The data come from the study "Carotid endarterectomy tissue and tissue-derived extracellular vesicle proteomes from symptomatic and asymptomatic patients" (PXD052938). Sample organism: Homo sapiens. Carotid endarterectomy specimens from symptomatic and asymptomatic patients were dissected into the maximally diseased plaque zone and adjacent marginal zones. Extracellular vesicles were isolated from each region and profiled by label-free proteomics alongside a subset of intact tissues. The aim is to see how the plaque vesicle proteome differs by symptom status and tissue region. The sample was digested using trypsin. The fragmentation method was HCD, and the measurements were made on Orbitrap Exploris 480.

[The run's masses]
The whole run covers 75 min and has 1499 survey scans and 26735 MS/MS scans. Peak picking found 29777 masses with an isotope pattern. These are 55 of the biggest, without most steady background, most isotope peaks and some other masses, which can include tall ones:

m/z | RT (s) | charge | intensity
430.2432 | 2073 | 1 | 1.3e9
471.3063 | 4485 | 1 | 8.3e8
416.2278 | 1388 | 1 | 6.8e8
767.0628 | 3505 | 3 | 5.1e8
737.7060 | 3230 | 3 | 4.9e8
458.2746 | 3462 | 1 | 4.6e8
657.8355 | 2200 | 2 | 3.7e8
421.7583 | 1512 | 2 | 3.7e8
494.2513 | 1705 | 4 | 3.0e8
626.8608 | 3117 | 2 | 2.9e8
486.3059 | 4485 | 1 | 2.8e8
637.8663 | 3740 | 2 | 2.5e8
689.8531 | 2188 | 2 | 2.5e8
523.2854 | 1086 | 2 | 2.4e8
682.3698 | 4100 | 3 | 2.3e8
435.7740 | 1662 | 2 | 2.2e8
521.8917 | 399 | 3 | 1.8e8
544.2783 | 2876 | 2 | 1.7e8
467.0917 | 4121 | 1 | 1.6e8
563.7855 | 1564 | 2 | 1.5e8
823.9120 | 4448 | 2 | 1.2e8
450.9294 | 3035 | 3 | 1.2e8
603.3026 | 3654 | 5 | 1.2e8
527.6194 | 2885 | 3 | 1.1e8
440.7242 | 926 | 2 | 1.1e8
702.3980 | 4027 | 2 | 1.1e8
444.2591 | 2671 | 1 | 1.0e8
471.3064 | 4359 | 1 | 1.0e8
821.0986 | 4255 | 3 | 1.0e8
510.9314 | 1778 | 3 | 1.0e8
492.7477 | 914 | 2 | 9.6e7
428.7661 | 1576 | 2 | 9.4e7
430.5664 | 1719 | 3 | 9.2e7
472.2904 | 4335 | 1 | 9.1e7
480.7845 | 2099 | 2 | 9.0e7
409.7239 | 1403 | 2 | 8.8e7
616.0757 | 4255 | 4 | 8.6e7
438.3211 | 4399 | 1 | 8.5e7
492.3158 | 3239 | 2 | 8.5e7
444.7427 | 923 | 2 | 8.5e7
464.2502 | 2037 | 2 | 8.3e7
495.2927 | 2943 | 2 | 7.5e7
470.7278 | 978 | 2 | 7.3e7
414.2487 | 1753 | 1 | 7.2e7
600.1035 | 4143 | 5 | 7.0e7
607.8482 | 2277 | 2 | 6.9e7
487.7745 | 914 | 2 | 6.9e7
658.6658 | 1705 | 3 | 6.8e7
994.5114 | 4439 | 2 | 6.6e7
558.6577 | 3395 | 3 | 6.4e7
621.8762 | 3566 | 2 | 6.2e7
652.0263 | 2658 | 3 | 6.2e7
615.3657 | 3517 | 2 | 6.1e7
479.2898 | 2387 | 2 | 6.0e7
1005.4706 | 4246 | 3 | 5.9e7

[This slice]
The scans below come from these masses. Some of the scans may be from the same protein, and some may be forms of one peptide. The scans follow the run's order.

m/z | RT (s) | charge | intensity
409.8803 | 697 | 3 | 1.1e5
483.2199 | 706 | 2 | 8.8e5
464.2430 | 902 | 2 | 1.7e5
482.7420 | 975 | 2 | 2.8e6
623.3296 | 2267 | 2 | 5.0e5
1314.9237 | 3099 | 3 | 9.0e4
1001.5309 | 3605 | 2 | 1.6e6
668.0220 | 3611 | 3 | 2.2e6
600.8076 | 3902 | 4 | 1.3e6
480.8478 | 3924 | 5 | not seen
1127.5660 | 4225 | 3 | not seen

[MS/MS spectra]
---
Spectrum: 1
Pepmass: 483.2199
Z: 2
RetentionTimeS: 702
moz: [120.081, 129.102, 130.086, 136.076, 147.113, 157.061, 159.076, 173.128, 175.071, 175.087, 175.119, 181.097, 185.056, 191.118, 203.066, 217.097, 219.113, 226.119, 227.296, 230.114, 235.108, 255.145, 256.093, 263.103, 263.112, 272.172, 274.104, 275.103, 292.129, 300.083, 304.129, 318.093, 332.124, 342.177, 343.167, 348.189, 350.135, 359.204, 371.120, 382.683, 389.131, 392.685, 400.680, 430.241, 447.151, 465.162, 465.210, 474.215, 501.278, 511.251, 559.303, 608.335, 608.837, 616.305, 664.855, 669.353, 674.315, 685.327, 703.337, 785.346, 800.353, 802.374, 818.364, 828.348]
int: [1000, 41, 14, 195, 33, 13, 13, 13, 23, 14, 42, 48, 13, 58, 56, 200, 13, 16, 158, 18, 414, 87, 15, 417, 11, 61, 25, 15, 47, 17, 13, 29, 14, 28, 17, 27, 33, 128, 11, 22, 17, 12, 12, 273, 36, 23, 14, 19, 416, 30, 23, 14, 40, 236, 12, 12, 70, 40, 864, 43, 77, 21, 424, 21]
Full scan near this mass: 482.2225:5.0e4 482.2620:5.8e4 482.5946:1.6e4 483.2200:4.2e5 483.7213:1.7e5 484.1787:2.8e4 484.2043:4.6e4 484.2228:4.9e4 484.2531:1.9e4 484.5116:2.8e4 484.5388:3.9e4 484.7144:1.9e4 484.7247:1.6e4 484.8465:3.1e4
Explained peaks: y1+ +R at 175.12 | y2+ +P at 272.17 | y3+ +S at 359.20 | y4+ +A at 430.24 | y5+ +A at 501.28 | y6+ +D at 616.31 | y7+ +S at 703.34 | y8+ +D at 818.36 | b2+ +FD at 263.10 | b3+ +S at 350.14 | b4+ +D at 465.16 | y2-NH3+ at 255.15 | y3-NH3+ at 342.18 | y7-H2O+ at 685.33 | y7-H2O++ at 343.17 | y8-H2O+ at 800.35 | y8-H2O++ at 400.68 | b3-H2O+ at 332.12 | b4-H2O+ at 447.15 | a2+ at 235.11 | precursor-H2O++ at 474.22 | int AS at 159.08 | int DS-CO at 175.07 | int DS-H2O at 185.06 | int DS at 203.07 | int AAS at 230.11 | int SDA-H2O at 256.09 | int SDA at 274.10 | int DSD-H2O at 300.08 | int DSD at 318.09 | int DSDA at 389.13 | imm(F) at 120.08
What it could be:
* FDSDAASPR - very high
Protein: HLA class I histocompatibility antigen, B alpha chain (HLA-B, P01889) (or a close relative)

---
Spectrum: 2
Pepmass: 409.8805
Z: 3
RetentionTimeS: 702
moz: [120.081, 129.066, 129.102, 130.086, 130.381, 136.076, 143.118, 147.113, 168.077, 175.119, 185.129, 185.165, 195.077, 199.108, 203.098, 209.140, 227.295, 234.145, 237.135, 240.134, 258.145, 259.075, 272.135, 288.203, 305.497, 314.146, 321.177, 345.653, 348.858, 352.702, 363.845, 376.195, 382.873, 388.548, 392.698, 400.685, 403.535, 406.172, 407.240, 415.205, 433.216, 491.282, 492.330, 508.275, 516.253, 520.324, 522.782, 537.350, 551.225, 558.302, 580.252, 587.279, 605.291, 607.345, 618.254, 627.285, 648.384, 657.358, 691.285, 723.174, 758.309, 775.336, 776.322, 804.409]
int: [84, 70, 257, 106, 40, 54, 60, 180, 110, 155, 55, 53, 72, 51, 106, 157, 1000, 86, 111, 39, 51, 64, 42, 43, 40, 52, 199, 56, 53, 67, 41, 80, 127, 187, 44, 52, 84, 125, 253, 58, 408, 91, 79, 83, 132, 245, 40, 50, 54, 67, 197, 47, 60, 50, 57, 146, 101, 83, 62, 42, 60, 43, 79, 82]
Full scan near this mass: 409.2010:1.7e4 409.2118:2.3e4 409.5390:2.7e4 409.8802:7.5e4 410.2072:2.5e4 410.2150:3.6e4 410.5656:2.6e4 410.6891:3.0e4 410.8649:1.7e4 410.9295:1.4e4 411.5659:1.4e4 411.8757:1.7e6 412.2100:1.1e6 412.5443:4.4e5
Explained peaks: y1+ +R at 175.12 | y3+ +SN at 376.20 | y4+ +G at 433.22 | y5+ +M(+15.99) at 580.25 | b2+ +HV at 237.14 | b4+ +IG at 407.24 | b5+ +L at 520.32 | b6+ +Q at 648.38 | y2-NH3+ at 272.14 | y4-H2O+ at 415.21 | y5-CH4SO+ at 516.25 | y6-NH3+ at 691.29 | y6-H2O++ at 345.65 | a2+ at 209.14 | a5+ at 492.33 | precursor-CH4SO+++ at 388.55
What it could be:
* HVIGLQM(+15.99)GSNR - very high
Protein: Transgelin (TAGLN, Q01995)

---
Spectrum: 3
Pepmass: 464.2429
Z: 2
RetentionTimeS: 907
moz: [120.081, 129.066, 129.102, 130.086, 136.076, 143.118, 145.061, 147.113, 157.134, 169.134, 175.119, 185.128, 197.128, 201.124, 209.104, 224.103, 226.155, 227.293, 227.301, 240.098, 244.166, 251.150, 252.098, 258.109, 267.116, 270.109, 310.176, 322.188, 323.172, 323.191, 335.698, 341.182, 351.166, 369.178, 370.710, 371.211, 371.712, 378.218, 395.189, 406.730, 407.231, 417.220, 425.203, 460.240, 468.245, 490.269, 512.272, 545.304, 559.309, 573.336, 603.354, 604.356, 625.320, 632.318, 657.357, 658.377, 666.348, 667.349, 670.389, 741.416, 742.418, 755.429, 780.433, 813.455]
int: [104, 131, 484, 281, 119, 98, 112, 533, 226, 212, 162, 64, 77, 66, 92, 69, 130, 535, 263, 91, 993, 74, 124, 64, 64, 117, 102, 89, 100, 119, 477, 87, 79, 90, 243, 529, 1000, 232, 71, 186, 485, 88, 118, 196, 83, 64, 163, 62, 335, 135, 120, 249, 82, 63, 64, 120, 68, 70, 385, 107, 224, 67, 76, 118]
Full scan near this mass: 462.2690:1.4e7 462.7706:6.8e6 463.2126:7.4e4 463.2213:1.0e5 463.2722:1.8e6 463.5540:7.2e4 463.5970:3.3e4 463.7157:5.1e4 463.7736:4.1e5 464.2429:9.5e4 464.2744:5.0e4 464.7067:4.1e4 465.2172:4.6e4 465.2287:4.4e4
Explained peaks: y1+ +K at 147.11 | y2+ +P at 244.17 | y4+ +TD at 460.24 | y5+ +V at 559.31 | y6+ +V at 658.38 | y7+ +P at 755.43 | y7++ at 378.22 | y8++ +G at 406.73 | b3+ +DGP at 270.11 | b4+ +V at 369.18 | b5+ +V at 468.25 | y1-H2O+ at 129.10 | y1-NH3+ at 130.09 | y2-H2O+ at 226.16 | y3-H2O+ at 341.18 | b3-H2O+ at 252.10 | b4-H2O+ at 351.17 | a2+ at 145.06 | int PVVTD at 512.27
What it could be:
* DGPVVTDPK - very high
Protein: Rho GDP-dissociation inhibitor 2 (ARHGDIB, P52566)

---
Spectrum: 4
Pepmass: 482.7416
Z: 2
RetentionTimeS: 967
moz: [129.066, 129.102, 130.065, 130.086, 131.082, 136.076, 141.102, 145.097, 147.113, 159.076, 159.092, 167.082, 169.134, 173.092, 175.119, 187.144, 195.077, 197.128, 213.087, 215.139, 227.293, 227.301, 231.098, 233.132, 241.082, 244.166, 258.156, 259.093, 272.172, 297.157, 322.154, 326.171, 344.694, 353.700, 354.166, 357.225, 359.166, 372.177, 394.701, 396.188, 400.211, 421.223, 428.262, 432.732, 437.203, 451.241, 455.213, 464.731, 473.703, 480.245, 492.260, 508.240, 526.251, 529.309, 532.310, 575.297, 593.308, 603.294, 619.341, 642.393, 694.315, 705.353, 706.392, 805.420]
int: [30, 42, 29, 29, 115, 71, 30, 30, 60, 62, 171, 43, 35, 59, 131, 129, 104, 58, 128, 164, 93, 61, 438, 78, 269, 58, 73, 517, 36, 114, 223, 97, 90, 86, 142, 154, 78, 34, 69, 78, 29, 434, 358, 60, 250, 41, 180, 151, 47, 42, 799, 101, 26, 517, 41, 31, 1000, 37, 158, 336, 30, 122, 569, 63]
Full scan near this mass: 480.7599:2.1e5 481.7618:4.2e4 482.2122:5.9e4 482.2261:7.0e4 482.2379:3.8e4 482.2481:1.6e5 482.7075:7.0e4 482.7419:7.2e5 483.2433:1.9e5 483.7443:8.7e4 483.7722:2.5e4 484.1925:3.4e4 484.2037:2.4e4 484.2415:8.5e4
Explained peaks: y1+ +R at 175.12 | y2+ +M(+15.99) at 322.15 | y3+ +V at 421.22 | y4+ +A at 492.26 | y5+ +T at 593.31 | y5++ at 297.16 | y6+ +L at 706.39 | y6++ at 353.70 | b2+ +EE at 259.09 | b3+ +L at 372.18 | y2-CH4SO+ at 258.16 | y3-CH4SO+ at 357.23 | y4-CH4SO+ at 428.26 | y5-CH4SO+ at 529.31 | y5-H2O+ at 575.30 | y6-CH4SO+ at 642.39 | y6-H2O++ at 344.69 | b2-H2O+ at 241.08 | b3-H2O+ at 354.17 | b4-H2O+ at 455.21 | b5-H2O+ at 526.25 | a2+ at 231.10 | int TA-CO at 145.10 | int TA at 173.09 | int LT-CO at 187.14 | int LT-H2O at 197.13 | int LT at 215.14
What it could be:
* EELTAVM(+15.99)R - very high
Protein: Amine oxidase [copper-containing] 3 (AOC3, Q16853) (or a close relative)

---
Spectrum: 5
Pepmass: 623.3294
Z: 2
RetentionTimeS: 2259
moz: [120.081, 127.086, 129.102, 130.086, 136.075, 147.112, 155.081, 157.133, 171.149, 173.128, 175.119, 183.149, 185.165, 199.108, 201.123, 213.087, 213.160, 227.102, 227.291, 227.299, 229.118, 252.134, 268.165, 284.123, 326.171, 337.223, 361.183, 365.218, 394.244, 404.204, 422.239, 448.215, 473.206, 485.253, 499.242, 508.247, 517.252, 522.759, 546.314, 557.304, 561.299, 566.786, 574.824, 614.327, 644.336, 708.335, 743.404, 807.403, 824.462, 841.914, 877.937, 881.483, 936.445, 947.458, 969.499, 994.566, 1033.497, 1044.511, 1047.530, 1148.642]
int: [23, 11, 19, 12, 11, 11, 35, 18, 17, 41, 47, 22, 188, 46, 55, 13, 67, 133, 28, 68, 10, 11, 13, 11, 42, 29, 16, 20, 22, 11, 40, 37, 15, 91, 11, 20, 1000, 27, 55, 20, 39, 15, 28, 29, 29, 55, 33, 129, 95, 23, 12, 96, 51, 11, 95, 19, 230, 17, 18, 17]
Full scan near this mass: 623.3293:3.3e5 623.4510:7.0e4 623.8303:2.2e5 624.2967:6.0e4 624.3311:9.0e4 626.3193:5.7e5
Explained peaks: y1+ +R at 175.12 | y3+ +GE at 361.18 | y4+ +S at 448.22 | y5+ +L at 561.30 | y6+ +M(+15.99) at 708.34 | y7+ +V at 807.40 | y7++ at 404.20 | y8+ +E at 936.45 | y9+ +P at 1033.50 | y9++ at 517.25 | y10++ +V at 566.79 | b2+ +LV at 213.16 | y6-CH4SO+ at 644.34 | y7-CH4SO+ at 743.40 | y9-CH4SO+ at 969.50 | y9-CH4SO++ at 485.25 | y9-H2O++ at 508.25 | a2+ at 185.17 | precursor-H2O++ at 614.33 | int LS-CO at 173.13 | int PE-CO at 199.11 | int LS at 201.12 | int PE at 227.10 | int EV at 229.12 | int VPE at 326.17 | int PEVM(+15.99) at 473.21
What it could be:
* LVPEVM(+15.99)LSGER - very high
Protein: Integrin alpha-7 (ITGA7, Q13683)

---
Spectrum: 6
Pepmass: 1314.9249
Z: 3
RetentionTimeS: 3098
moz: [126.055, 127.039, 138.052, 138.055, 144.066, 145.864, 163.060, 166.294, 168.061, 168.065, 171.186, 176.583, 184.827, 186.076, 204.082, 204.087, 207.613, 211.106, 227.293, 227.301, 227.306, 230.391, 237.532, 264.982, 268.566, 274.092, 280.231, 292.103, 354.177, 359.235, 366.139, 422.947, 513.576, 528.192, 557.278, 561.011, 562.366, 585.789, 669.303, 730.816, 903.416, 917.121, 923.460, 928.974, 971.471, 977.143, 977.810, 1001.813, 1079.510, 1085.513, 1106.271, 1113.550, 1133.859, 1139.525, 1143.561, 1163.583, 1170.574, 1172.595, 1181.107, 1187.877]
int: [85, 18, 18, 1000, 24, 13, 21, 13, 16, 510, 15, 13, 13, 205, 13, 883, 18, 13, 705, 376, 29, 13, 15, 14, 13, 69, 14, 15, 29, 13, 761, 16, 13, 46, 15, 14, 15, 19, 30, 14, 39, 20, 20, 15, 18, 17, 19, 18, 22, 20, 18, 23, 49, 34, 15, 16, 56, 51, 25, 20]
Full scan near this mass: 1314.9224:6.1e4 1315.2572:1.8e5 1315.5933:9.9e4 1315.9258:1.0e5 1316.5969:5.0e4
Explained peaks: y5+ at 669.30 | y7+ +PH at 903.42 | y9+ +PL at 1113.55 | y9++ at 557.28 | y10+ +G at 1170.57 | y10++ at 585.79 | b3+ +QPQ at 354.18 | HexNAc fragment at 138.06 | HexNAc fragment at 144.07 | HexNAc-2H2O at 168.07 | HexNAc-H2O at 186.08 | HexNAc at 204.09 | HexHexNAc at 366.14 | Hex2HexNAc at 528.19 | Y3+++ at 977.14 | Y0++ at 1181.11
What it could be:
* QPQPNVSELVVGPLPHPSYM(+15.99)R with an N-glycan of about 1582 Da, composition not settled - high
Protein: Amine oxidase [copper-containing] 3 (AOC3, Q16853) (or a close relative)

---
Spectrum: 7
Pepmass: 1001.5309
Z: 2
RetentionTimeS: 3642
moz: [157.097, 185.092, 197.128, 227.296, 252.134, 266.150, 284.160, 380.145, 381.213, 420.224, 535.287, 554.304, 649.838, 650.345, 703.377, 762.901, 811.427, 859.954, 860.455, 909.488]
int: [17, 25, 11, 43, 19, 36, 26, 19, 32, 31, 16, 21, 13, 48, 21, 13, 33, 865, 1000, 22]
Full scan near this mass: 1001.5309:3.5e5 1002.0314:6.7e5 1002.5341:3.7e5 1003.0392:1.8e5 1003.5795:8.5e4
Explained peaks: y5+ at 554.30 | y11++ at 650.35 | y14++ +GPA at 762.90 | y15++ +P at 811.43 | y16++ +P at 859.95 | y17++ +V at 909.49 | b2+ +SP at 185.09 | b3+ +V at 284.16 | b4+ +P at 381.21 | b6+ +PG at 535.29 | b8+ +PA at 703.38 | b3-H2O+ at 266.15 | a2+ at 157.10 | int PV at 197.13 | int PPG at 252.13 | int PPGPA at 420.22 | y16++ iso1 at 860.46
What it could be:
* SPVPPGPAPPLQFYPQGPR - high
Protein: Amine oxidase [copper-containing] 3 (AOC3, Q16853)

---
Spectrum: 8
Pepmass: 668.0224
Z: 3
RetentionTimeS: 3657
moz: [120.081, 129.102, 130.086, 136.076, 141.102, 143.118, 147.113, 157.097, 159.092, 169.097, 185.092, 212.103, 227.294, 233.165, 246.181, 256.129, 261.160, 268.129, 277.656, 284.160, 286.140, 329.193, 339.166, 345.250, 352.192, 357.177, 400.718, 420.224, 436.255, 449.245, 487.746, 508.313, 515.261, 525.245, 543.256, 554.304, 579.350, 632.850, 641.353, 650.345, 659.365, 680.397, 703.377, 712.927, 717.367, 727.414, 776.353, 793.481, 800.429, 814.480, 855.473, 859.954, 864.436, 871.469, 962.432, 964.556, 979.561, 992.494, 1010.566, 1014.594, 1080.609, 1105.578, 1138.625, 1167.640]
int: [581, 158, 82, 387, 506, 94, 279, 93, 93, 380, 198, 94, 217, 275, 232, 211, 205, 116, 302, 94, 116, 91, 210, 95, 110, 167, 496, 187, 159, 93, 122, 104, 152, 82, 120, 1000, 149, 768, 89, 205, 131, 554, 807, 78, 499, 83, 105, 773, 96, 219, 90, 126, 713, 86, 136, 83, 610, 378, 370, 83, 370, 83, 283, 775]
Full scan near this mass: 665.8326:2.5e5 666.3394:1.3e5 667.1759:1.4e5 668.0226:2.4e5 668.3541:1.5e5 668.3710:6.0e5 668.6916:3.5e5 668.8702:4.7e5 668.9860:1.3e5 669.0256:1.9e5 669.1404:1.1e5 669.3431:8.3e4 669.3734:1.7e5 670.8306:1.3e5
Same neutral mass as scan 7, at another charge and at about the same time. Shared peaks include that scan's b2+, b3+, b8+, y5+, y11++ and y16++.
Explained peaks: y3+ +GPR at 329.19 | y5+ +PQ at 554.30 | y5++ at 277.66 | y6+ +Y at 717.37 | y7+ +F at 864.44 | y8+ +Q at 992.49 | y9+ +L at 1105.58 | y11++ +PP at 650.35 | y16++ at 859.95 | b2+ +SP at 185.09 | b3+ +V at 284.16 | b8+ at 703.38 | b9+ +P at 800.43 | b11+ +PL at 1010.57 | b12+ +Q at 1138.63 | a2+ at 157.10 | int PPGPA at 420.22 | int PPLQ at 436.26 | imm(F) at 120.08 | imm(Y) at 136.08
What it could be:
* SPVPPGPAPPLQFYPQGPR - very high
Protein: Amine oxidase [copper-containing] 3 (AOC3, Q16853)
Further peaks fit a co-eluting peptide: APSTWLTAYVVK [z=2] - y1+ at 147.11 | b2+ at 169.10 | y2+ at 246.18 | b3+ at 256.13 | y3+ at 345.25 | b4+ at 357.18 | y4+ at 508.31 | b5+ at 543.26 | y5+ at 579.35 | y6+ at 680.40 | y7+ at 793.48 | y8+ at 979.56 | y9+ at 1080.61 | y10+ at 1167.64

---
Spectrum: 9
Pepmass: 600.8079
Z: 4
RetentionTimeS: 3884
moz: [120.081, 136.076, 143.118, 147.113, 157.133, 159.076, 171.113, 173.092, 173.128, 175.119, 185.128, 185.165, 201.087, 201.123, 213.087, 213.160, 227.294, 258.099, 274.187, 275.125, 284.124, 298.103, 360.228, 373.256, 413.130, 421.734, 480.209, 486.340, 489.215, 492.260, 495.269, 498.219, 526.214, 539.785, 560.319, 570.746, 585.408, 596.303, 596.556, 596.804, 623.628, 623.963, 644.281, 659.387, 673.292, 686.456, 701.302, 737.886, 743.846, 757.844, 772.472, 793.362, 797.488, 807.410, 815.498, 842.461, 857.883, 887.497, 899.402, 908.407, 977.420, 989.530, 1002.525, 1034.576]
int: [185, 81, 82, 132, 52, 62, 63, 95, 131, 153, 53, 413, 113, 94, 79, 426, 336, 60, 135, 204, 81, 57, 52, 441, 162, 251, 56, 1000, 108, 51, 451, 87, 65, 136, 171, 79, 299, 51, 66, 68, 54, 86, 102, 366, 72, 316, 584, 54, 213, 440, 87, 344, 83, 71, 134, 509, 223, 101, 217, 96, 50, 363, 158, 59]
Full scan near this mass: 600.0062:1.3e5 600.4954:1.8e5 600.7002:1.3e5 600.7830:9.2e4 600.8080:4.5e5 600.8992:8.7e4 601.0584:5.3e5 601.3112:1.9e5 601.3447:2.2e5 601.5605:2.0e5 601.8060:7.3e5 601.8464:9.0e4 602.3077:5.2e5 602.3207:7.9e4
Explained peaks: y1+ +R at 175.12 | y2+ +V at 274.19 | y3+ +V at 373.26 | y4+ +L at 486.34 | y5+ +V at 585.41 | y6+ +T at 686.46 | y7+ +E at 815.50 | b2+ +HH at 275.13 | b8+ at 977.42 | b8++ at 489.22 | b9++ +Y at 570.75 | b10++ +F at 644.28 | b12++ +GG at 701.30 | b13++ +L at 757.84 | b14++ +A at 793.36 | b15++ +E at 857.88 | b16++ +T at 908.41 | y7-H2O+ at 797.49 | b8-H2O++ at 480.21 | b16-H2O++ at 899.40 | precursor-H2O++++ at 596.30 | precursor-NH3++++ at 596.56 | int GL-CO at 143.12 | int LA-CO at 157.13 | int GL at 171.11 | int AE-CO at 173.09 | int TV-CO at 173.13 | int LA at 185.13 | int VL-CO at 185.17 | int AE at 201.09 | int TV at 201.12 | int VL at 213.16 | imm(F) at 120.08 | imm(Y) at 136.08 | precursor-NH3++++ iso1 at 596.80
What it could be:
* HHSDLYSHYFGGLAETVLVVR - very high
Protein: Amine oxidase [copper-containing] 3 (AOC3, Q16853)

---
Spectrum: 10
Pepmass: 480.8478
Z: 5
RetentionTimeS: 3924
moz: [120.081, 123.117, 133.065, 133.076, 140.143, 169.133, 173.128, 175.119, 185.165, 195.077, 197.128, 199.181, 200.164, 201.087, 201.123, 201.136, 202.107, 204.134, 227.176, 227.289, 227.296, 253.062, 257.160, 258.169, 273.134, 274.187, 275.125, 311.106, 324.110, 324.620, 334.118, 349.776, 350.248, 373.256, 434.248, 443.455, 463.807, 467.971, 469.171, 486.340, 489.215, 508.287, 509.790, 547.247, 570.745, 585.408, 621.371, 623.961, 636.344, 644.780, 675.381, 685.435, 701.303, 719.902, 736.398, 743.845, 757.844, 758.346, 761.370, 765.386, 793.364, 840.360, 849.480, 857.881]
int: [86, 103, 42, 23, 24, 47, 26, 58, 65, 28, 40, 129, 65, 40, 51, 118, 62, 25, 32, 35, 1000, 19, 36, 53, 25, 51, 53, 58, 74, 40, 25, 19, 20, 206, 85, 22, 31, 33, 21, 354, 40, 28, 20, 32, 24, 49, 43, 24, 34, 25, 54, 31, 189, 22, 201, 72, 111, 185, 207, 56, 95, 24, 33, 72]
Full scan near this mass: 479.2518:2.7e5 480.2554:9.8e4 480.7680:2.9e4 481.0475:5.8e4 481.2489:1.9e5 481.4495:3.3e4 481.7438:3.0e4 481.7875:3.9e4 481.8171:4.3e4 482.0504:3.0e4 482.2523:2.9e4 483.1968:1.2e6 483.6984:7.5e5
Same neutral mass as scan 9, in a different charge state. Recurring here: that scan's b13++, b14++, b15++, y1+, y2+, y3+, y4+ and y5+.
Explained peaks: y1+ +R at 175.12 | y2+ +V at 274.19 | y3+ +V at 373.26 | y4+ +L at 486.34 | y5+ +V at 585.41 | b2+ +HH at 275.13 | b7+ at 840.36 | b8++ +H at 489.22 | b9++ +Y at 570.75 | b12++ +FGG at 701.30 | b13++ +L at 757.84 | b14++ +A at 793.36 | b15++ +E at 857.88 | y2-NH3+ at 257.16 | imm(F) at 120.08 | b13++ iso1 at 758.35
What it could be:
* HHSDLYSHYFGGLAETVLVVR - very high
Protein: Amine oxidase [copper-containing] 3 (AOC3, Q16853)

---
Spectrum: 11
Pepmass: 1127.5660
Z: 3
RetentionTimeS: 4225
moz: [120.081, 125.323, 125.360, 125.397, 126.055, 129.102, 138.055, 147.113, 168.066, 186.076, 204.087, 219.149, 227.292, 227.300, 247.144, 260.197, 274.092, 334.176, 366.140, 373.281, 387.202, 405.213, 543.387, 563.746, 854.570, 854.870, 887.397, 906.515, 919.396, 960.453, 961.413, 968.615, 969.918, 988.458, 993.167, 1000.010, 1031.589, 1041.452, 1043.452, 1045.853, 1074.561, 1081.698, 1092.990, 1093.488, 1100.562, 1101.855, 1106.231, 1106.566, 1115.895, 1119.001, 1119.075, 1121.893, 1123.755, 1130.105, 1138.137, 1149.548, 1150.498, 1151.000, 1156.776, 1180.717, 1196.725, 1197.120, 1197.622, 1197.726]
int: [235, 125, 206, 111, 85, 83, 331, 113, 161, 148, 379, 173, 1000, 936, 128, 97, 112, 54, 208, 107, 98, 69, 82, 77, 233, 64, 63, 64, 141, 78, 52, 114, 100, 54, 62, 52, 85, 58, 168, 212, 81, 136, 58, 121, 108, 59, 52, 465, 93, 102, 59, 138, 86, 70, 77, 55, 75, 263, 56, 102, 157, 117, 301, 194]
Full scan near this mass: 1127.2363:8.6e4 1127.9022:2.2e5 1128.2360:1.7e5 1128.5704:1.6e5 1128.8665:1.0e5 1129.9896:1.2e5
Explained peaks: y1+ +K at 147.11 | y2+ +L at 260.20 | y3+ +I at 373.28 | y5+ +GI at 543.39 | y8+ +PLT at 854.57 | y9+ +N at 968.62 | y10+ +I at 1081.70 | y11+ +D at 1196.73 | y21++ at 1197.12 | b2+ +FV at 247.14 | b3+ +S at 334.18 | b4+ +A at 405.21 | b9+ at 988.46 | b15++ at 854.87 | b16++ +E at 919.40 | b17++ +T at 969.92 | b18++ +F at 1043.45 | b19++ +V at 1092.99 | b20++ +D at 1150.50 | y1-H2O+ at 129.10 | b4-H2O+ at 387.20 | b17-NH3++ at 961.41 | a2+ at 219.15 | precursor-CH4SO+++ at 1106.23 | precursor-NH3+++ at 1121.89 | imm(F) at 120.08 | b19++ iso1 at 1093.49 | y21++ iso1 at 1197.62 | y11+ iso1 at 1197.73
What it could be:
* FVSAIEGM(+15.99)HPNQEDHETFVDINPLTGIILK - very high
Protein: Lysosome membrane protein 2 (SCARB2, Q14108)

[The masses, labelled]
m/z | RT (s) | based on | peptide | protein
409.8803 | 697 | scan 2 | HVIGLQM(+15.99)GSNR | TAGLN
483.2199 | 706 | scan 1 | FDSDAASPR | HLA-B (or a close relative)
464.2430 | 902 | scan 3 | DGPVVTDPK | ARHGDIB
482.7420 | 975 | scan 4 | EELTAVM(+15.99)R | AOC3 (or a close relative)
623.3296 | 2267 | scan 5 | LVPEVM(+15.99)LSGER | ITGA7
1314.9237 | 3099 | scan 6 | QPQPNVSELVVGPLPHPSYM(+15.99)R, glycosylated (about 1582 Da of glycan, composition uncertain) | AOC3 (or a close relative)
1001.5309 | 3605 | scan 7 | SPVPPGPAPPLQFYPQGPR | AOC3
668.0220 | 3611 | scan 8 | SPVPPGPAPPLQFYPQGPR | AOC3
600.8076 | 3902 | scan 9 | HHSDLYSHYFGGLAETVLVVR | AOC3
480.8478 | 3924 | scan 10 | HHSDLYSHYFGGLAETVLVVR | AOC3
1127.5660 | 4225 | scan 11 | FVSAIEGM(+15.99)HPNQEDHETFVDINPLTGIILK | SCARB2

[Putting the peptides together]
- Scans 4, 6, 7, 8, 9 and 10: 4 peptides of Amine oxidase [copper-containing] 3 (AOC3, Q16853). These scans cover residues 66-73, 133-153, 304-322 and 443-463 of its 763 residues. 2 of the peptides could also come from a close relative.